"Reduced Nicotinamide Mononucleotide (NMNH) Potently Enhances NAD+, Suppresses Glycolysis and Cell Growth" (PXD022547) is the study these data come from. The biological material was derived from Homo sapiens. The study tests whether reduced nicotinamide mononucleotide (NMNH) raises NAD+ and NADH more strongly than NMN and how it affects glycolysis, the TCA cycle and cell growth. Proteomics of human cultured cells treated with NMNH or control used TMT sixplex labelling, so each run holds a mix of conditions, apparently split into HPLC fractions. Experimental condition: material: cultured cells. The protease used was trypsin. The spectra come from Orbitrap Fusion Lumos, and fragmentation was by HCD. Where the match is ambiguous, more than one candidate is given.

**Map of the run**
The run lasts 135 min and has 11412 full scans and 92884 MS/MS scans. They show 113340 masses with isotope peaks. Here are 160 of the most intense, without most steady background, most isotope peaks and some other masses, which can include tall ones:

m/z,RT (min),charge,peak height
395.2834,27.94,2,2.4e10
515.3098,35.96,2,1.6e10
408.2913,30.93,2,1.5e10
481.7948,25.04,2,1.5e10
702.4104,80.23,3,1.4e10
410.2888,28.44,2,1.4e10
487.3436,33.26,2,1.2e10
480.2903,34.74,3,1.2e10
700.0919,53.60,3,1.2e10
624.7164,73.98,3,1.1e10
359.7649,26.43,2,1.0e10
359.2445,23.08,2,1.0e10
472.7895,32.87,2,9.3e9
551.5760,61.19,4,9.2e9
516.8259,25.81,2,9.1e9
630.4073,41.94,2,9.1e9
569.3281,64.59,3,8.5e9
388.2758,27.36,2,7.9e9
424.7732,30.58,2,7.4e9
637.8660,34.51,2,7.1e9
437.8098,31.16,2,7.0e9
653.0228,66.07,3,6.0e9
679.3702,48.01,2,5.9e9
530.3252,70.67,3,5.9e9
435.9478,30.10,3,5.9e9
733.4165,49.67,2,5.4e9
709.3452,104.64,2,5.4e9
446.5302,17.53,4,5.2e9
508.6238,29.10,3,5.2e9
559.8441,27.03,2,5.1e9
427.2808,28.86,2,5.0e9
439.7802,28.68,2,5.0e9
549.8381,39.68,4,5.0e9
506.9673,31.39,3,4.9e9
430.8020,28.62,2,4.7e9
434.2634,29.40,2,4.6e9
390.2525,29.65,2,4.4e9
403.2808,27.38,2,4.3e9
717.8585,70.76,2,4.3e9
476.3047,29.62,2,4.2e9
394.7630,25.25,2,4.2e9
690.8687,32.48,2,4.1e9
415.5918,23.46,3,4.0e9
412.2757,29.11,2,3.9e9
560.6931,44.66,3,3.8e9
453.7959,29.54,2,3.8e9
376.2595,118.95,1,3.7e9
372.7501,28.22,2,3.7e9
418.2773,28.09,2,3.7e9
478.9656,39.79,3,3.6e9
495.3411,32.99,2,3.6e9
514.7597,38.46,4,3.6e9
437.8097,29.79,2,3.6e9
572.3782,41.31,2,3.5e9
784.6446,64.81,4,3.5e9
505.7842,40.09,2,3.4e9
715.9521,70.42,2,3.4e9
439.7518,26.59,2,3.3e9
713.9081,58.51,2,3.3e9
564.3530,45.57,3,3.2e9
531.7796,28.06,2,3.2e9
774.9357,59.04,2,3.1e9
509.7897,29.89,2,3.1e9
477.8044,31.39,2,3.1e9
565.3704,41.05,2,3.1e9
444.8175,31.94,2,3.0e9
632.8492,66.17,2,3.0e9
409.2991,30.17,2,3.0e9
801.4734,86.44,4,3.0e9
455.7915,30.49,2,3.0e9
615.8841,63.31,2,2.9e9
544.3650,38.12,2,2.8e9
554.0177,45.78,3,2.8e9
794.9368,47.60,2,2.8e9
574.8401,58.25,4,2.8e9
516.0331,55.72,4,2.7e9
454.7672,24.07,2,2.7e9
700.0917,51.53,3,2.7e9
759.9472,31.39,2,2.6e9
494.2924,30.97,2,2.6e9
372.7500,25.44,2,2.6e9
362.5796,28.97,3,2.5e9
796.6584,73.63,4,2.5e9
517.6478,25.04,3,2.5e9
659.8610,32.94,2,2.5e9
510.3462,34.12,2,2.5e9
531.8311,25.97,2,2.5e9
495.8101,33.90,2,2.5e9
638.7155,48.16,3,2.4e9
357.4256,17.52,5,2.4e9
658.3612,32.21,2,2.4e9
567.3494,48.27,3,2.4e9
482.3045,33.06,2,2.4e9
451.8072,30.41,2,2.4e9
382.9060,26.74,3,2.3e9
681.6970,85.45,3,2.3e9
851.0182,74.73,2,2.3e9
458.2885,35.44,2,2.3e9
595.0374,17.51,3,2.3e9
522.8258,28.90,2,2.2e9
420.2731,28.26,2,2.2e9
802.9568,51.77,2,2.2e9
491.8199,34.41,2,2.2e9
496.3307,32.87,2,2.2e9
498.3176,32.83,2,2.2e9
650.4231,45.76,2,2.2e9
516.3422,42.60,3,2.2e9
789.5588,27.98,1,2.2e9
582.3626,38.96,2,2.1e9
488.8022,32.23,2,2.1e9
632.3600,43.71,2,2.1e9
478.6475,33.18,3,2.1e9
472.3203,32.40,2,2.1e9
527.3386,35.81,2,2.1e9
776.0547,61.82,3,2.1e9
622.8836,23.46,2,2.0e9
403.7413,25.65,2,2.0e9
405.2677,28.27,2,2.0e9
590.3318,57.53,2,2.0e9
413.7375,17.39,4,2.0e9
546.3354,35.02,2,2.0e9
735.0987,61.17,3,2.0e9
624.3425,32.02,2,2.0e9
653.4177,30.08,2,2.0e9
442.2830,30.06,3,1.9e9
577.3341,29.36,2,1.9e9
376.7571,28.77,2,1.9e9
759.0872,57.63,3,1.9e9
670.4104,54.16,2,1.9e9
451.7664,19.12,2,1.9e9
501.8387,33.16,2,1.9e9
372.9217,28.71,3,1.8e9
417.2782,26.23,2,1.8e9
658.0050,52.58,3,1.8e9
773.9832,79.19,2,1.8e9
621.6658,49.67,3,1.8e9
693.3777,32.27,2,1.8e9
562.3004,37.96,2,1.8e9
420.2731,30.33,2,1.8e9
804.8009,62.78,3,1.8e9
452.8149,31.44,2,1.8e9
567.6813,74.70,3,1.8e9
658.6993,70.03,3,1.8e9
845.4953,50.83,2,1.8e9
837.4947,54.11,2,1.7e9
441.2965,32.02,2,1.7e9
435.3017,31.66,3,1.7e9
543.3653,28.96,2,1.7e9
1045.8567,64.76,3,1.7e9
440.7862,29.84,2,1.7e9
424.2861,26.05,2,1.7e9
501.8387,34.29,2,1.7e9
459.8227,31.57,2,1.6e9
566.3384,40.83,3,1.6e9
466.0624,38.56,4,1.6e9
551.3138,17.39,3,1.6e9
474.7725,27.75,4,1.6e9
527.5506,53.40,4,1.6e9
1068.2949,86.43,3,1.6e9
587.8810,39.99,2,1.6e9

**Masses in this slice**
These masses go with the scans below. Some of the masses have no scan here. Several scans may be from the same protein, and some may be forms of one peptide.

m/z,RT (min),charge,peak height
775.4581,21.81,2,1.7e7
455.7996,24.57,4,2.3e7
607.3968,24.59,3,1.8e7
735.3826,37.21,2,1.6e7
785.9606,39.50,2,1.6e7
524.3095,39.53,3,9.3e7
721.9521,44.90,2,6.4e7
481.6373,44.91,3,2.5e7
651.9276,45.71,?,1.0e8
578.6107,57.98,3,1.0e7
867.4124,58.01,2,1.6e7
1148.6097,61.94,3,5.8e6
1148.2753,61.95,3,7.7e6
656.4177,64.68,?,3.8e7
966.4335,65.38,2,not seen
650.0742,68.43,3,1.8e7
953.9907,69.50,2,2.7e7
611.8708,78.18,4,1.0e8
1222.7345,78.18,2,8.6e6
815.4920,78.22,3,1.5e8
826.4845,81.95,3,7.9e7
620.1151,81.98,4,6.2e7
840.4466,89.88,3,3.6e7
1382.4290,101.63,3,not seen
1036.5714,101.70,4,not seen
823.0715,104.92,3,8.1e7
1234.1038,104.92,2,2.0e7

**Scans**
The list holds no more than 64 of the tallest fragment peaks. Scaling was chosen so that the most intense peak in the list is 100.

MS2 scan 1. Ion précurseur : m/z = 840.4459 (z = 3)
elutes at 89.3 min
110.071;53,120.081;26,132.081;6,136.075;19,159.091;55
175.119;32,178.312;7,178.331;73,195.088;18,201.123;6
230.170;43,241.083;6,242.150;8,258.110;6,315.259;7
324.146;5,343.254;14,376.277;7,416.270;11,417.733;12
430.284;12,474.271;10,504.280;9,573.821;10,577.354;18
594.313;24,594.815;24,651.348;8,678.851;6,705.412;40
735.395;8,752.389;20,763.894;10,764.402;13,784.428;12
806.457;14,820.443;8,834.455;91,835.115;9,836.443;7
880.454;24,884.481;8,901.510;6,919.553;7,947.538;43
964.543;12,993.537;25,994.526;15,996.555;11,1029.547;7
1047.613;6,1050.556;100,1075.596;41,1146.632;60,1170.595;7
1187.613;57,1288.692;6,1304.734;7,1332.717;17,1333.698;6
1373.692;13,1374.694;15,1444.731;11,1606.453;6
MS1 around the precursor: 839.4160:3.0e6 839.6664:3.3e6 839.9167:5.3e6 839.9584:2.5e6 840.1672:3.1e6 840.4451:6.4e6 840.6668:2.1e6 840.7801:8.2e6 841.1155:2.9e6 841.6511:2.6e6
Putative peptide: [+229.1629]-LSFQELQAWHGLQTFSLER
ID confidence: secure, 99%
Peak assignments: 175.12 (y1); 504.28 (y4); 651.35 (y5); 752.39 (y6); 880.45 (y7); 993.54 (y8); 1050.56 (y9); 1187.61 (y10); 594.31 (y10++); 1373.69 (y11); 1444.73 (y12); 343.25 (b1); 430.28 (b2); 577.35 (b3); 705.41 (b4); 834.46 (b5); 947.54 (b6); 1075.60 (b7); 1146.63 (b8); 1332.72 (b9); 735.40 (b10++); 763.89 (b11++); 820.44 (b12++); 884.48 (b13++); 1170.60 (y10-NH3); 315.26 (a1); 806.46 (a5); 195.09 (internal HG); 201.12 (internal SL); 242.15 (internal LQ); 258.11 (internal QE); 324.15 (internal WH); 110.07 (Imm-H); 120.08 (Imm-F); 159.09 (Imm-W); 230.17 (cleaved tag); 594.82 (y10++ iso1); 764.40 (b11++ iso1); 1374.69 (y11 iso1)

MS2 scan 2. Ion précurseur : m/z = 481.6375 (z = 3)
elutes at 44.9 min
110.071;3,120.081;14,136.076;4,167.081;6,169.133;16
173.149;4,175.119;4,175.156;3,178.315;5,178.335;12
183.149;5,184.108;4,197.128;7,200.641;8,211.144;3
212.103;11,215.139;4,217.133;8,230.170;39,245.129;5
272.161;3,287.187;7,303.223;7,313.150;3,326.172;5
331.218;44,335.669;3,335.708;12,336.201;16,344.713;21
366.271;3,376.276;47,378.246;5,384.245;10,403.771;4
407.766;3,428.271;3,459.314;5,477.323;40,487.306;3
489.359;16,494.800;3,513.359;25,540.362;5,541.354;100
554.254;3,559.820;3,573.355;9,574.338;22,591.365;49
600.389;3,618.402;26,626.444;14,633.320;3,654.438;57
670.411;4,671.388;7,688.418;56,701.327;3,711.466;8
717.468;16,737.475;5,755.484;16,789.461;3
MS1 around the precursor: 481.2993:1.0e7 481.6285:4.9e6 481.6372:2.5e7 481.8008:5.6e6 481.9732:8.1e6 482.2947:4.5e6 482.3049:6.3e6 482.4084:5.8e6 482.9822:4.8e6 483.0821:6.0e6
Putative peptide: [+229.1629]-TPIITPNTK[+229.1629]
ID confidence: secure, 99%
Peak assignments: 376.28 (y1); 477.32 (y2); 591.37 (y3); 688.42 (y4); 344.71 (y4++); 789.46 (y5); 331.22 (b1); 428.27 (b2); 541.35 (b3); 654.44 (b4); 755.48 (b5); 459.31 (y2-H2O); 573.36 (y3-H2O); 574.34 (y3-NH3); 670.41 (y4-H2O); 671.39 (y4-NH3); 335.71 (y4-H2O++); 336.20 (y4-NH3++); 737.48 (b5-H2O); 303.22 (a1); 513.36 (a3); 626.44 (a4); 183.15 (internal PI-CO); 184.11 (internal PN-CO); 197.13 (internal IT-H2O); 211.14 (internal PI); 212.10 (internal PN); 215.14 (internal IT); 313.15 (internal TPN); 230.17 (cleaved tag)

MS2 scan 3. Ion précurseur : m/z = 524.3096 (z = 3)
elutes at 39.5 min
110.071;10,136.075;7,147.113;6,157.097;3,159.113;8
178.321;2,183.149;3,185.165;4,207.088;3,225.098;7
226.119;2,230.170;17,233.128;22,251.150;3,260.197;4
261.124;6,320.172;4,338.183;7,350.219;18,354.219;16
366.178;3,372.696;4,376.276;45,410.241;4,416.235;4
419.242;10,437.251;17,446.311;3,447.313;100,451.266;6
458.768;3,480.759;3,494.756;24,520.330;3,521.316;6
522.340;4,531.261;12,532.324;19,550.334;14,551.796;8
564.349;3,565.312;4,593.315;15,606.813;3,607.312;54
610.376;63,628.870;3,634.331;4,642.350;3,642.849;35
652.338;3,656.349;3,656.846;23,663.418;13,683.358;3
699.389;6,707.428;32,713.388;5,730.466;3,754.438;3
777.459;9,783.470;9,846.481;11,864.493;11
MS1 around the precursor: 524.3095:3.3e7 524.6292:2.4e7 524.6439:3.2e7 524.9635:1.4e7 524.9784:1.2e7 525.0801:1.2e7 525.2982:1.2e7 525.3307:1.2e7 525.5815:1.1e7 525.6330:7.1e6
Putative peptide: VIHSILNSPYAK[+229.1629]
ID confidence: secure, 99%
Peak assignments: 376.28 (y1); 447.31 (y2); 610.38 (y3); 707.43 (y4); 354.22 (y4++); 350.22 (b3); 437.25 (b4); 550.33 (b5); 663.42 (b6); 777.46 (b7); 864.49 (b8); 419.24 (b4-H2O); 532.32 (b5-H2O); 846.48 (b8-H2O); 185.17 (a2); 522.34 (a5); 207.09 (internal HS-H2O); 225.10 (internal HS); 233.13 (internal PY-CO); 251.15 (internal IH); 261.12 (internal PY); 320.17 (internal IHS-H2O); 338.18 (internal IHS); 451.27 (internal IHSI); 110.07 (Imm-H); 136.08 (Imm-Y); 230.17 (cleaved tag)

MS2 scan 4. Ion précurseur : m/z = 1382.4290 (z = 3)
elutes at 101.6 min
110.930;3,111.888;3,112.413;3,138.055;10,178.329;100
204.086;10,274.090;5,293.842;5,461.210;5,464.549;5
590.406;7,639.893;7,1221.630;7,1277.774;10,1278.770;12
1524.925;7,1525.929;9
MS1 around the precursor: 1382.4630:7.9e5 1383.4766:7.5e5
Putative peptide: [+229.1629]-K[+229.1629]LVQTYSVFPNQDEMSDVVVQPYNSLLTLK[+229.1629] as its M+2 isotope
ID confidence: uncertain, 60%
Peak assignments: 590.41 (y3); 1277.77 (y9); 1278.77 (b7); 639.89 (b7++); 1524.93 (b9); 1525.93 (b9 iso1)

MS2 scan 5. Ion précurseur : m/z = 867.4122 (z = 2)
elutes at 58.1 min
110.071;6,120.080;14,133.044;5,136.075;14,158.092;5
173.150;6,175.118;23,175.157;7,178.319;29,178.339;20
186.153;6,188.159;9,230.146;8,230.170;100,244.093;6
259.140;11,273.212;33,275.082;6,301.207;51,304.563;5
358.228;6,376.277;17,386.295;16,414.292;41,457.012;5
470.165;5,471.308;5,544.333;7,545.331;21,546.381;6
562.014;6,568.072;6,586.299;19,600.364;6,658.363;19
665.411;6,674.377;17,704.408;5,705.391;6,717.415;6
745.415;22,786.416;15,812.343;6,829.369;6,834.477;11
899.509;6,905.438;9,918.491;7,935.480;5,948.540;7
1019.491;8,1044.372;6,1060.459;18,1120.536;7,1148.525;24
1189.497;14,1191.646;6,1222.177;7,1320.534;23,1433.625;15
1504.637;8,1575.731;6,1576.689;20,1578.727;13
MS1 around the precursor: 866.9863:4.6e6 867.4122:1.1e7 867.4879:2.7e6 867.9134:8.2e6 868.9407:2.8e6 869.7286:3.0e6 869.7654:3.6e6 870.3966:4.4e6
Putative peptide: [+229.1629]-ALMEAC[+57.0215]NEFYTR
ID confidence: secure, 99%
Peak assignments: 175.12 (y1); 586.30 (y4); 829.37 (y6); 1060.46 (y8); 1189.50 (y9); 1320.53 (y10); 1433.63 (y11); 301.21 (b1); 414.29 (b2); 545.33 (b3); 674.38 (b4); 745.42 (b5); 905.44 (b6); 1019.49 (b7); 1148.53 (b8); 158.09 (y1-NH3); 259.14 (y2-NH3); 812.34 (y6-NH3); 273.21 (a1); 386.30 (a2); 717.42 (a5); 1120.54 (a8); 244.09 (internal NE); 275.08 (internal C[+57.0215]N); 120.08 (Imm-F); 133.04 (Imm-C(cam)); 136.08 (Imm-Y); 230.17 (cleaved tag)

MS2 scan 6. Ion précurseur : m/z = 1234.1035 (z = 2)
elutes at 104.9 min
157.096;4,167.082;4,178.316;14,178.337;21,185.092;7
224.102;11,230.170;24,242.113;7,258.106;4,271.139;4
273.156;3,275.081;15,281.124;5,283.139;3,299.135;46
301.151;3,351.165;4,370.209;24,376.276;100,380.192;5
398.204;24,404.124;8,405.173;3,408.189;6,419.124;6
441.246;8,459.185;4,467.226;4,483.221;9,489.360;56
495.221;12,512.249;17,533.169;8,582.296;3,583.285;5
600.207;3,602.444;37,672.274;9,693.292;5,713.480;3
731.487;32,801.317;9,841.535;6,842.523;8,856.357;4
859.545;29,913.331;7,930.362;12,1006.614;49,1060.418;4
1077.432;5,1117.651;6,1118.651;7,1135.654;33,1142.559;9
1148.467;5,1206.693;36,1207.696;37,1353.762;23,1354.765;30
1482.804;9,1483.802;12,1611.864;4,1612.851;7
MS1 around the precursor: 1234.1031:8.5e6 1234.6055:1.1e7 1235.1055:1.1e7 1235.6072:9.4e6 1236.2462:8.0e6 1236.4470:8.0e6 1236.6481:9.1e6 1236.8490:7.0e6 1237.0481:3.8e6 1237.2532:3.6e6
Putative peptide: [+42.0106]-AAPSGGVNC[+57.0215]EEFAEFQELLK[+229.1629]
ID confidence: secure, 99%
Peak assignments: 376.28 (y1); 489.36 (y2); 602.44 (y3); 731.49 (y4); 859.55 (y5); 1006.61 (y6); 1135.65 (y7); 1206.69 (y8); 1353.76 (y9); 1482.80 (y10); 185.09 (b2); 483.22 (b6); 856.36 (b9); 713.48 (y4-H2O); 841.54 (y5-H2O); 842.52 (y5-NH3); 1117.65 (y7-H2O); 167.08 (b2-H2O); 351.17 (b4-H2O); 408.19 (b5-H2O); 157.10 (a2); 224.10 (internal PSG-H2O); 242.11 (internal PSG); 258.11 (internal QE); 271.14 (internal GVN); 275.08 (internal NC[+57.0215]); 299.14 (internal PSGG); 301.15 (internal SGGV); 398.20 (internal PSGGV); 404.12 (internal NC[+57.0215]E); 419.12 (internal C[+57.0215]EE); 495.22 (internal FAEF); 512.25 (internal PSGGVN); 533.17 (internal NC[+57.0215]EE); 230.17 (cleaved tag); 1118.65 (y7-H2O iso1); 1207.70 (y8 iso1); 1354.77 (y9 iso1); 1483.80 (y10 iso1)

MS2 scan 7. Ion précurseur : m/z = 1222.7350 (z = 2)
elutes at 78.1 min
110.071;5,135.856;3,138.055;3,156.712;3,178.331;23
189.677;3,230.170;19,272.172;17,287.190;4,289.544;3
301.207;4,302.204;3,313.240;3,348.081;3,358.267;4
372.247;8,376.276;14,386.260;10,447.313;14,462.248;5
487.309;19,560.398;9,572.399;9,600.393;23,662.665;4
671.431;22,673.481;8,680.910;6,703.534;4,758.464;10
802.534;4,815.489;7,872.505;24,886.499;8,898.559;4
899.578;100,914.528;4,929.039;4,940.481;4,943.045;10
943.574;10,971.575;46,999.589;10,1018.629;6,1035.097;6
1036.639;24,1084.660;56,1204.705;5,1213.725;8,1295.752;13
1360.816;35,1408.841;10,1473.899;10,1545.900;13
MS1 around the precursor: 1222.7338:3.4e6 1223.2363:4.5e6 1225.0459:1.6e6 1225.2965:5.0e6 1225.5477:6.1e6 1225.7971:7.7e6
Putative peptide: [+229.1629]-GVTIASGGVLPNIHPELLAK[+229.1629]
ID confidence: secure, 99%
Peak assignments: 376.28 (y1); 447.31 (y2); 560.40 (y3); 673.48 (y4); 802.53 (y5); 899.58 (y6); 1036.64 (y7); 1360.82 (y10); 680.91 (y10++); 1473.90 (y11); 287.19 (b1); 386.26 (b2); 487.31 (b3); 600.39 (b4); 671.43 (b5); 758.46 (b6); 815.49 (b7); 872.51 (b8); 971.58 (b9); 1084.66 (b10); 1295.75 (b12); 1408.84 (b13); 1545.90 (b14); 886.50 (b16++); 943.05 (b17++); 999.59 (b18++); 1035.10 (b19++); 1018.63 (y7-H2O); 914.53 (y16-NH3++); 358.27 (a2); 572.40 (a4); 943.57 (a9); 1213.73 (p-H2O++); 462.25 (internal PNIH); 110.07 (Imm-H); 230.17 (cleaved tag)

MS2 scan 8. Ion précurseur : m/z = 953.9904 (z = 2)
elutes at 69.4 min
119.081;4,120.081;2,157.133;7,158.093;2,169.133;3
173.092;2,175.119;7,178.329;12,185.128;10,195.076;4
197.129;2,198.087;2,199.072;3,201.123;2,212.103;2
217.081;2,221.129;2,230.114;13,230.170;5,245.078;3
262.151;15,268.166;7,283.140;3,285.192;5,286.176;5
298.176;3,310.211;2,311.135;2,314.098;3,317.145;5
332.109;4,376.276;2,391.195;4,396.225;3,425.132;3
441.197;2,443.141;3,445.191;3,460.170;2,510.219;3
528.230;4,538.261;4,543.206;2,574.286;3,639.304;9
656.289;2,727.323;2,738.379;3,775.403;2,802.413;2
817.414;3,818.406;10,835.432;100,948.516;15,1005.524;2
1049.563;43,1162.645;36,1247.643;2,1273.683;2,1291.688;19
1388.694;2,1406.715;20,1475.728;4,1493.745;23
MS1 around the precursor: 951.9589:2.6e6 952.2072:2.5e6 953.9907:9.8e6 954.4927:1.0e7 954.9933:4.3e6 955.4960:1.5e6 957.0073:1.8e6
Putative peptide: unidentified

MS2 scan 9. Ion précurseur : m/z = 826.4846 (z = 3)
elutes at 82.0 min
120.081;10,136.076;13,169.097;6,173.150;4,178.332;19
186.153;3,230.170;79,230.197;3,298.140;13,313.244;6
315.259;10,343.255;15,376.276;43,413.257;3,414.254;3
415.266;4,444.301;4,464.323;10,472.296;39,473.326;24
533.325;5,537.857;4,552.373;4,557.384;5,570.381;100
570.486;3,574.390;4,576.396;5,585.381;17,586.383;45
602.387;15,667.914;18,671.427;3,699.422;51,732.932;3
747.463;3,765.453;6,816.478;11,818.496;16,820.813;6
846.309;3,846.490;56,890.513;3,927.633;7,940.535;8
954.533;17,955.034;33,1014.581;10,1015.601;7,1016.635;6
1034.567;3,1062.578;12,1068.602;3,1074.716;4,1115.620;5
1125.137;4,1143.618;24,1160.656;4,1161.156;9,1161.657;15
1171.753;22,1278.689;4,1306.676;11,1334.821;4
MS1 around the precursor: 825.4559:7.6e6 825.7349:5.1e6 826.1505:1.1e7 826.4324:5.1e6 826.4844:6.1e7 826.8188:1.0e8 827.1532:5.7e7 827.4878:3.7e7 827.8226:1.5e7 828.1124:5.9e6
Putative peptide: [+229.1629]-IEINFPAEYPFK[+229.1629]PPK[+229.1629]
ID confidence: secure, 99%
Peak assignments: 376.28 (y1); 473.33 (y2); 570.38 (y3); 927.63 (y4); 464.32 (y4++); 1074.72 (y5); 537.86 (y5++); 1171.75 (y6); 586.38 (y6++); 1334.82 (y7); 667.91 (y7++); 816.48 (y10++); 343.26 (b1); 472.30 (b2); 585.38 (b3); 699.42 (b4); 846.49 (b5); 1014.58 (b7); 1143.62 (b8); 1306.68 (b9); 954.53 (b12++); 552.37 (y3-H2O); 315.26 (a1); 444.30 (a2); 557.38 (a3); 671.43 (a4); 818.50 (a5); 1278.69 (a9); 820.81 (p-NH3+++); 169.10 (internal PA); 298.14 (internal PAE); 602.39 (internal PFK[+229.1629]); 765.45 (internal YPFK[+229.1629]); 120.08 (Imm-F); 136.08 (Imm-Y); 230.17 (cleaved tag); 955.03 (b12++ iso1)

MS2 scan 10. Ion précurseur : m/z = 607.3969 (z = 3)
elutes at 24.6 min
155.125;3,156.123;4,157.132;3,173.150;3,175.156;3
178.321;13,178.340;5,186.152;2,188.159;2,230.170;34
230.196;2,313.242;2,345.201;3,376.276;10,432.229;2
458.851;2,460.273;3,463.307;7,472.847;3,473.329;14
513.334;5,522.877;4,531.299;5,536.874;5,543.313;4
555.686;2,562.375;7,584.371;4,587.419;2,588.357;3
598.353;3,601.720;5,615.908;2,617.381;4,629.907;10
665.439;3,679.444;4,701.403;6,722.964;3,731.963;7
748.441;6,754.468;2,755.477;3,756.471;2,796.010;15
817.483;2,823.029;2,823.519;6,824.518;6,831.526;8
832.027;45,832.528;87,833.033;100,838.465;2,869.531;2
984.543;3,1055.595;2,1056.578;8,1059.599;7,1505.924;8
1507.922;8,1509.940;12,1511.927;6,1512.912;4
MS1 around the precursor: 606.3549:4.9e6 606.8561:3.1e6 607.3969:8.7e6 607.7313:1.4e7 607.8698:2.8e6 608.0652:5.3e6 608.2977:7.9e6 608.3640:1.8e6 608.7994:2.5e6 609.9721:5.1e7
Putative peptide: [+229.1629]-K[+229.1629]K[+229.1629]QGEVSK[+229.1629]
ID confidence: probable, 90%
Peak assignments: 376.28 (y1); 463.31 (y2); 562.38 (y3); 748.44 (y5); 617.38 (y7++); 472.85 (b2++); 536.87 (b3++); 629.91 (b5++); 679.44 (b6++); 722.96 (b7++); 601.72 (p-NH3+++); 230.17 (cleaved tag)

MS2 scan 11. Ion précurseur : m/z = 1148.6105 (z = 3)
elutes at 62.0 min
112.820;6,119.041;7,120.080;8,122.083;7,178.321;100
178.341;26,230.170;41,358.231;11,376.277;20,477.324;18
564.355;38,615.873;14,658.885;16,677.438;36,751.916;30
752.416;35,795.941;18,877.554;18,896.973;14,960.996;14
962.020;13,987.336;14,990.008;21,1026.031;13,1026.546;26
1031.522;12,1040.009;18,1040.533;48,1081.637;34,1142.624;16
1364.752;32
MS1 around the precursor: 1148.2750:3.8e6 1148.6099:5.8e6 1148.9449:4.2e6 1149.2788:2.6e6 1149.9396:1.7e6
Putative peptide: [+229.1629]-QGEVSK[+229.1629]AASADSTTEGTPADGFTVLSTK[+229.1629] as its M+1 isotope
ID confidence: probable, 90%
Peak assignments: 376.28 (y1); 477.32 (y2); 564.36 (y3); 677.44 (y4); 877.55 (y6); 1081.64 (y8); 1364.75 (y11); 358.23 (b1); 658.89 (b9++); 751.92 (b11++); 961.00 (b15++); 1031.52 (b17-NH3++); 1142.62 (p-NH3+++); 120.08 (Imm-F); 230.17 (cleaved tag); 752.42 (b11++ iso1)

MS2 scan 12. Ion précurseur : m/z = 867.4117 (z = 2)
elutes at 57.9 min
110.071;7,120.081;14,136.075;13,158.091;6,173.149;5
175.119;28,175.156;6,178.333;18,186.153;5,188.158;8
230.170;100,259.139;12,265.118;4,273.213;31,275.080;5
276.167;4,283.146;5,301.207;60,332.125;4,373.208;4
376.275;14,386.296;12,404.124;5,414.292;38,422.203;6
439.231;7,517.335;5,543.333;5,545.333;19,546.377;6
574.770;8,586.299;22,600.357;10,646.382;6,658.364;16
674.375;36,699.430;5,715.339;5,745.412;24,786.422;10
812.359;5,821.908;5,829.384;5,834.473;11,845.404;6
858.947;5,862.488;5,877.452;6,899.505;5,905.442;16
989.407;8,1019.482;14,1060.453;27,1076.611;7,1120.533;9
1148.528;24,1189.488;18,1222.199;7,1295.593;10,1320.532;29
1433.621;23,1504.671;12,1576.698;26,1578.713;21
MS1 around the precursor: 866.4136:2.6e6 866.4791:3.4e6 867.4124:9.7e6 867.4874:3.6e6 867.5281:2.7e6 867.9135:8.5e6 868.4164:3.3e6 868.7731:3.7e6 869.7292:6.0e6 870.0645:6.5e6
The same precursor as scan 5 and at about the same time. Recurring here: that scan's b8, y1, y4, y6, y8, y9, y10 and y11.
Putative peptide: [+229.1629]-ALMEAC[+57.0215]NEFYTR
ID confidence: secure, 99%
Peak assignments: 175.12 (y1); 276.17 (y2); 439.23 (y3); 586.30 (y4); 715.34 (y5); 829.38 (y6); 989.41 (y7); 1060.45 (y8); 1189.49 (y9); 1320.53 (y10); 1433.62 (y11); 301.21 (b1); 414.29 (b2); 545.33 (b3); 674.38 (b4); 745.41 (b5); 905.44 (b6); 1019.48 (b7); 1148.53 (b8); 1295.59 (b9); 158.09 (y1-NH3); 259.14 (y2-NH3); 422.20 (y3-NH3); 812.36 (y6-NH3); 273.21 (a1); 386.30 (a2); 517.34 (a3); 646.38 (a4); 877.45 (a6); 1120.53 (a8); 265.12 (internal YT); 275.08 (internal C[+57.0215]N); 332.13 (internal MEA); 404.12 (internal C[+57.0215]NE); 120.08 (Imm-F); 136.08 (Imm-Y); 230.17 (cleaved tag)

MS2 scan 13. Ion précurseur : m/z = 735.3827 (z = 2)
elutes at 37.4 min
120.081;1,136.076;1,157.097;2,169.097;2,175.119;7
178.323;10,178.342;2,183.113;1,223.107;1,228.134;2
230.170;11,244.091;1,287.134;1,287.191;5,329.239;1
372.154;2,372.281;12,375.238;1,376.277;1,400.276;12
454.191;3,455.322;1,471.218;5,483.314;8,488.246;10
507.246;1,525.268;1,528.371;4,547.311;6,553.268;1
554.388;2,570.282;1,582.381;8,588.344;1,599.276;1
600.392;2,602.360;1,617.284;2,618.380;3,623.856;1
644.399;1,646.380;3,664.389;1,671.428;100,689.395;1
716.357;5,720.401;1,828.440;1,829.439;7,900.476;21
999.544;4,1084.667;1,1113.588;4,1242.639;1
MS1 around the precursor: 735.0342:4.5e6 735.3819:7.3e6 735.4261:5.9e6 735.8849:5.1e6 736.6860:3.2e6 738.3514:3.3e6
Putative peptide: not identified

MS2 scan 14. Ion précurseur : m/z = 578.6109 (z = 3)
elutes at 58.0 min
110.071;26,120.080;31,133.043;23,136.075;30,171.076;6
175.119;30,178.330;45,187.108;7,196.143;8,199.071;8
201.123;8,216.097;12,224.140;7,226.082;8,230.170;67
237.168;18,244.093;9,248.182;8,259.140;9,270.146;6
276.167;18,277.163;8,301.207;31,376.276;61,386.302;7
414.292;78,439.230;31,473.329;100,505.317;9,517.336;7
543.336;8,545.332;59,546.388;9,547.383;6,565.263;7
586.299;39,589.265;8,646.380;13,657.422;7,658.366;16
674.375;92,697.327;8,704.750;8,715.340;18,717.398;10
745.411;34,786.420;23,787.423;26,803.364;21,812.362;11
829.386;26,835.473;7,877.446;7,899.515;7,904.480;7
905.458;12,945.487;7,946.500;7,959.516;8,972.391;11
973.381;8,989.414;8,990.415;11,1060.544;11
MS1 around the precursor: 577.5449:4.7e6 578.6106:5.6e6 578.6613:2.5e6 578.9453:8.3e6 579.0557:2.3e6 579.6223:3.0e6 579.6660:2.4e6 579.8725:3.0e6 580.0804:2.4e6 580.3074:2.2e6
Same neutral mass as scan 5, in a different charge state and at about the same time. Recurring here: scan 5's b1, b2, b3, b4, b5, y1, y4 and y6.
Putative peptide: [+229.1629]-ALMEAC[+57.0215]NEFYTR
ID confidence: secure, 99%
Peak assignments: 175.12 (y1); 276.17 (y2); 439.23 (y3); 586.30 (y4); 715.34 (y5); 829.39 (y6); 989.41 (y7); 301.21 (b1); 414.29 (b2); 545.33 (b3); 674.38 (b4); 745.41 (b5); 259.14 (y2-NH3); 697.33 (y5-H2O); 812.36 (y6-NH3); 972.39 (y7-NH3); 517.34 (a3); 646.38 (a4); 216.10 (internal NE-CO); 226.08 (internal NE-H2O); 244.09 (internal NE); 120.08 (Imm-F); 133.04 (Imm-C(cam)); 136.08 (Imm-Y); 230.17 (cleaved tag)

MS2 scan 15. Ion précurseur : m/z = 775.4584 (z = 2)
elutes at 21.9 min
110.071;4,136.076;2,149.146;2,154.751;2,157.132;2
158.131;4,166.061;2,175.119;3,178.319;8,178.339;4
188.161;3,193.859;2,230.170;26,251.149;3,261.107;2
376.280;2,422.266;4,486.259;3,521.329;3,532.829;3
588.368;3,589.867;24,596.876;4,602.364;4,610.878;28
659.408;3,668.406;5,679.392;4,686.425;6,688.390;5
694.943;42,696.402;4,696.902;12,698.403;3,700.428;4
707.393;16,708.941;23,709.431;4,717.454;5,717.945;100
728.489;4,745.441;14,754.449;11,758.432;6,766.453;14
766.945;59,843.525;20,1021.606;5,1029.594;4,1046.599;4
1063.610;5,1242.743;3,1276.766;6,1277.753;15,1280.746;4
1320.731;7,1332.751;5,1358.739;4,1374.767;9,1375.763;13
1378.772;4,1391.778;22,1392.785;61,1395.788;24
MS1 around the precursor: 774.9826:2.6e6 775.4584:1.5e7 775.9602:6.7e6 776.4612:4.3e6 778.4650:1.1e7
Putative peptide: K[+229.1629]YGEK[+229.1629]RPVD
ID confidence: uncertain, 50%
Runners-up: [+229.1629]-KYGEK[+229.1629]RPVD (outside chance, 10%)
The fragments leave the site open.
Peak assignments (best match): 843.53 (y5); 422.27 (y5++); 1029.59 (y7); 521.33 (b2); 707.39 (b4); 532.83 (b5++); 610.88 (b6++); 659.41 (b7++); 708.94 (b8++); 602.36 (b6-NH3++); 700.43 (b8-NH3++); 766.45 (p-H2O++); 766.95 (p-NH3++); 136.08 (Imm-Y); 230.17 (cleaved tag)

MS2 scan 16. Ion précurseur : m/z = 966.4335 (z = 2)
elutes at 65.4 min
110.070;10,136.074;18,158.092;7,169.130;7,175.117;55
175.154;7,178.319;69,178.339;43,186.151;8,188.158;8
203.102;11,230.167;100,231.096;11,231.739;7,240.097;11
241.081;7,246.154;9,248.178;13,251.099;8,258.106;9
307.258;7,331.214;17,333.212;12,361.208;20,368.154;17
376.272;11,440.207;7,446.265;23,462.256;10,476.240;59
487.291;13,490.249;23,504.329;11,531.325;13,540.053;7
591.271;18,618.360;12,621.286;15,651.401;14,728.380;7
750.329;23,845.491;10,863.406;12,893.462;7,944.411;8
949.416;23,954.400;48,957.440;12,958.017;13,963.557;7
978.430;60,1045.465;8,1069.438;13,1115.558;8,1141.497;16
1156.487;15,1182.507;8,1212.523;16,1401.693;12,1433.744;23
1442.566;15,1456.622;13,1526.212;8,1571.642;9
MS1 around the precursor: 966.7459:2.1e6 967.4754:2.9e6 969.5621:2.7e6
Putative peptide: [+229.1629]-MEMELDYAEDATER
ID confidence: secure, 99%
Peak assignments: 175.12 (y1); 476.24 (y4); 591.27 (y5); 954.40 (y8); 1069.44 (y9); 1182.51 (y10); 1442.57 (y12); 1571.64 (y13); 361.21 (b1); 490.25 (b2); 621.29 (b3); 750.33 (b4); 863.41 (b5); 978.43 (b6); 1141.50 (b7); 1212.52 (b8); 1456.62 (b10); 158.09 (y1-NH3); 333.21 (a1); 462.26 (a2); 957.44 (p-H2O++); 203.10 (internal TE-CO); 231.10 (internal TE); 136.07 (Imm-Y); 230.17 (cleaved tag)

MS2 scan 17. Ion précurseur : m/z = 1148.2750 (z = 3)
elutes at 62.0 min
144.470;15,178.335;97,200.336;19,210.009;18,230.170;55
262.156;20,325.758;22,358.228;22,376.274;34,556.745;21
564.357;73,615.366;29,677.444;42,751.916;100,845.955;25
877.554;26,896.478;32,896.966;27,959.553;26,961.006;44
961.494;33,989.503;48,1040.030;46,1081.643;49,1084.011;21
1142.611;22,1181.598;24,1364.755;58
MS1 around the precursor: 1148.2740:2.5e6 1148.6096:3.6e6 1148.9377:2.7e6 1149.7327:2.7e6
Putative peptide: [+229.1629]-QGEVSK[+229.1629]AASADSTTEGTPADGFTVLSTK[+229.1629]
ID confidence: probable, 90%
Peak assignments: 376.27 (y1); 564.36 (y3); 677.44 (y4); 877.55 (y6); 1081.64 (y8); 1364.76 (y11); 358.23 (b1); 615.37 (b8++); 751.92 (b11++); 845.96 (b13++); 896.48 (b14++); 961.01 (b15++); 989.50 (b16++); 1040.03 (b17++); 1181.60 (b20++); 1142.61 (p-NH3+++); 230.17 (cleaved tag)

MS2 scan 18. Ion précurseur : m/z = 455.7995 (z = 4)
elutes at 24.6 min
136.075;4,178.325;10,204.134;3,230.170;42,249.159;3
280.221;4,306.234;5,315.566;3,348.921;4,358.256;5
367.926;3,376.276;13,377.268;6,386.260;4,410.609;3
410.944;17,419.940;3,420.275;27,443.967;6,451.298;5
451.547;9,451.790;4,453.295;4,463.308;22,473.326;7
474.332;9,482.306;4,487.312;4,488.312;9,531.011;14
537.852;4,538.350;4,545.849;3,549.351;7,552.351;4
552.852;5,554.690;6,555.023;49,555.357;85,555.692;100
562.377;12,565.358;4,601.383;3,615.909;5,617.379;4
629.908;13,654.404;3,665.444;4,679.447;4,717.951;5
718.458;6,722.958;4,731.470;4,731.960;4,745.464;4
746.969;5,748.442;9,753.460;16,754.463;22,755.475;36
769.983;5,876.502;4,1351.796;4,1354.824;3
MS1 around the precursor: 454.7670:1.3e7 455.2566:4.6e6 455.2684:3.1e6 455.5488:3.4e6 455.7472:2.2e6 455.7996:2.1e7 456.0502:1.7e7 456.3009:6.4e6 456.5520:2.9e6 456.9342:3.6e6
Same neutral mass as scan 10, in a different charge state and at about the same time. Shared peaks include that scan's b5++, b6++, b7++, y1, y2, y3, y5 and y7++.
Putative peptide: [+229.1629]-K[+229.1629]K[+229.1629]QGEVSK[+229.1629]
ID confidence: secure, 99%
Peak assignments: 376.28 (y1); 463.31 (y2); 562.38 (y3); 748.44 (y5); 876.50 (y6); 617.38 (y7++); 315.57 (b2+++); 358.26 (b3+++); 629.91 (b5++); 420.28 (b5+++); 679.45 (b6++); 453.30 (b6+++); 722.96 (b7++); 482.31 (b7+++); 451.30 (p-H2O++++); 451.55 (p-NH3++++); 230.17 (cleaved tag)

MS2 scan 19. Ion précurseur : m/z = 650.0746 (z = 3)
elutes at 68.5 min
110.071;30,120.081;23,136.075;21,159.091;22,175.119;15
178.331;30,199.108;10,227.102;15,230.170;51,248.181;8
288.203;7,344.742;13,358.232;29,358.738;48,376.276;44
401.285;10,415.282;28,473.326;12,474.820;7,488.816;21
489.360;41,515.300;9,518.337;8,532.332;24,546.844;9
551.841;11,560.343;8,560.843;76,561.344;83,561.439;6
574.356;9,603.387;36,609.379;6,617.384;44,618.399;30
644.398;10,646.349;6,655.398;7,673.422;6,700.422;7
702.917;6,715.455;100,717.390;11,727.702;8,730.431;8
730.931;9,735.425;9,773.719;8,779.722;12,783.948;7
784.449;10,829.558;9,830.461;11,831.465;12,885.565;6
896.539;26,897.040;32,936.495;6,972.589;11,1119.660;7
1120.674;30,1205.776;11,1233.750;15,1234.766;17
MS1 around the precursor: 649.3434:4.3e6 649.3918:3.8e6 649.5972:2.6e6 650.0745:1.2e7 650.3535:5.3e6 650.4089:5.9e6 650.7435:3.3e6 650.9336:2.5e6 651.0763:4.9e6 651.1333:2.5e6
Putative peptide: [+229.1629]-K[+229.1629]EIFSGLPELK[+229.1629]
ID confidence: secure, 99%
Peak assignments: 376.28 (y1); 489.36 (y2); 618.40 (y3); 715.46 (y4); 358.23 (y4++); 885.57 (y6); 972.59 (y7); 1119.66 (y8); 358.74 (b2++); 829.56 (b3); 415.28 (b3++); 488.82 (b4++); 532.33 (b5++); 1120.67 (b6); 560.84 (b6++); 1233.75 (b7); 617.38 (b7++); 730.43 (b9++); 551.84 (b6-H2O++); 644.40 (p-NH3+++); 199.11 (internal PE-CO); 227.10 (internal PE); 120.08 (Imm-F); 230.17 (cleaved tag); 561.34 (b6++ iso1); 730.93 (b9++ iso1)

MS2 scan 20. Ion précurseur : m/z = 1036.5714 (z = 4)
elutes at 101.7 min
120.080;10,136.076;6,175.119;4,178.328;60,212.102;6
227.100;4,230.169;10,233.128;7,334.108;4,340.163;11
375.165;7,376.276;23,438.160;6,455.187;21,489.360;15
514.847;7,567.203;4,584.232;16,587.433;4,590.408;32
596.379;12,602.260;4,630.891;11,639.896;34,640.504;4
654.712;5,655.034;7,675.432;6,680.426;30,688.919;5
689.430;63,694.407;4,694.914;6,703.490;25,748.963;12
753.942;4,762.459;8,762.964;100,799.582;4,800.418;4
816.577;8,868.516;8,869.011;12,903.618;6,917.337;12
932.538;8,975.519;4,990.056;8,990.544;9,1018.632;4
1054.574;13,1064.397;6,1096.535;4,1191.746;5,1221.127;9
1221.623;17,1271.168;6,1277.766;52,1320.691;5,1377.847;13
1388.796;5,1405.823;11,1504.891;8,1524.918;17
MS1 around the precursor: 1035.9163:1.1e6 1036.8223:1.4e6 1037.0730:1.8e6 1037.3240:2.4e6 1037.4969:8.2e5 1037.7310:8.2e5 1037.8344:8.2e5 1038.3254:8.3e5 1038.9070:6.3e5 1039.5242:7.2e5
Putative peptide: [+229.1629]-K[+229.1629]LVQTYSVFPNQDEMSDVVVQPYNSLLTLK[+229.1629]
ID confidence: secure, 99%
Peak assignments: 376.28 (y1); 489.36 (y2); 590.41 (y3); 703.49 (y4); 816.58 (y5); 1277.77 (y9); 1405.82 (y10); 1504.89 (y11); 587.43 (b1); 799.58 (b3); 514.85 (b5++); 1191.75 (b6); 596.38 (b6++); 639.90 (b7++); 1377.85 (b8); 689.43 (b8++); 1524.92 (b9); 762.96 (b9++); 868.52 (b11++); 932.54 (b12++); 990.06 (b13++); 1054.57 (b14++); 1221.13 (b17++); 1388.80 (y10-NH3); 694.41 (y10-H2O++); 630.89 (b7-H2O++); 680.43 (b8-H2O++); 212.10 (internal PN); 334.11 (internal MSD); 340.16 (internal PNQ); 375.17 (internal PYN); 455.19 (internal PNQD); 584.23 (internal PNQDE); 120.08 (Imm-F); 136.08 (Imm-Y); 230.17 (cleaved tag); 694.91 (y10-H2O++ iso1); 869.01 (b11++ iso1); 1221.62 (b17++ iso1)

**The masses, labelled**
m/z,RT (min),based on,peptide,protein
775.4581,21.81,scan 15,K[+229.1629]YGEK[+229.1629]RPVD (uncertain),"UBE2L3 (or a close relative), if the peptide is right"
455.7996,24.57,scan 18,[+229.1629]-K[+229.1629]K[+229.1629]QGEVSK[+229.1629],MACROH2A1
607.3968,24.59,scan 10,[+229.1629]-K[+229.1629]K[+229.1629]QGEVSK[+229.1629],MACROH2A1
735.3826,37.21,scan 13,unknown,-
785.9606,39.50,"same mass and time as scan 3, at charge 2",VIHSILNSPYAK[+229.1629],TUBG1 (or a close relative)
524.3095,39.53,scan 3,VIHSILNSPYAK[+229.1629],TUBG1 (or a close relative)
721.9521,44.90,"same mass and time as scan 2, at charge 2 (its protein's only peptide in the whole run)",[+229.1629]-TPIITPNTK[+229.1629],ANLN (rests on one peptide)
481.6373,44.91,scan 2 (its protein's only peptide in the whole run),[+229.1629]-TPIITPNTK[+229.1629],ANLN (rests on one peptide)
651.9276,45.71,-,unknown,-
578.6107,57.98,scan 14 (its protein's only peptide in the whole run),[+229.1629]-ALMEAC[+57.0215]NEFYTR,PARP2 (rests on one peptide)
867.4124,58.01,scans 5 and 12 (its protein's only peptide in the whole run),[+229.1629]-ALMEAC[+57.0215]NEFYTR,PARP2 (rests on one peptide)
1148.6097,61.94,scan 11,[+229.1629]-QGEVSK[+229.1629]AASADSTTEGTPADGFTVLSTK[+229.1629] as its M+1 isotope,MACROH2A1
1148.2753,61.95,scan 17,[+229.1629]-QGEVSK[+229.1629]AASADSTTEGTPADGFTVLSTK[+229.1629],MACROH2A1
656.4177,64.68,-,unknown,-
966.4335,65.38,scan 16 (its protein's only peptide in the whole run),[+229.1629]-MEMELDYAEDATER,GPATCH8 (rests on one peptide)
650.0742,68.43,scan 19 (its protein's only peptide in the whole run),[+229.1629]-K[+229.1629]EIFSGLPELK[+229.1629],NSUN6 (rests on one peptide)
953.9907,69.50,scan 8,unknown,-
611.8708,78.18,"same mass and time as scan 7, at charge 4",[+229.1629]-GVTIASGGVLPNIHPELLAK[+229.1629],MACROH2A1
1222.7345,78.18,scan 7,[+229.1629]-GVTIASGGVLPNIHPELLAK[+229.1629],MACROH2A1
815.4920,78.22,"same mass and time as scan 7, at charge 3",[+229.1629]-GVTIASGGVLPNIHPELLAK[+229.1629],MACROH2A1
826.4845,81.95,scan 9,[+229.1629]-IEINFPAEYPFK[+229.1629]PPK[+229.1629],UBE2L3
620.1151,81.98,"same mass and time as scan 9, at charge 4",[+229.1629]-IEINFPAEYPFK[+229.1629]PPK[+229.1629],UBE2L3
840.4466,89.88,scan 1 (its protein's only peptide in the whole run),[+229.1629]-LSFQELQAWHGLQTFSLER,SEMA3B (rests on one peptide)
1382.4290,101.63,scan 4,[+229.1629]-K[+229.1629]LVQTYSVFPNQDEMSDVVVQPYNSLLTLK[+229.1629] as its M+2 isotope (uncertain),"TUBG1, if the peptide is right"
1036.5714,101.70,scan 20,[+229.1629]-K[+229.1629]LVQTYSVFPNQDEMSDVVVQPYNSLLTLK[+229.1629],TUBG1
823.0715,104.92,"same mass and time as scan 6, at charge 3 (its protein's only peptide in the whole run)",[+42.0106]-AAPSGGVNC[+57.0215]EEFAEFQELLK[+229.1629],MIX23 (rests on one peptide)
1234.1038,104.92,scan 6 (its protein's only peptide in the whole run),[+42.0106]-AAPSGGVNC[+57.0215]EEFAEFQELLK[+229.1629],MIX23 (rests on one peptide)

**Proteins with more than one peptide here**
- Scans 3 and 20: 2 peptides of Tubulin gamma-1 chain (TUBG1, P23258). These scans cover residues 73-84 and 164-193 of its 451 residues. 1 of the peptides could also come from a close relative. Scan 4 may belong here too.
- Scans 7, 10, 11, 17 and 18: 3 peptides of Core histone macro-H2A.1 (MACROH2A1, O75367). These scans cover residues 97-116 and 160-189 of its 369 residues.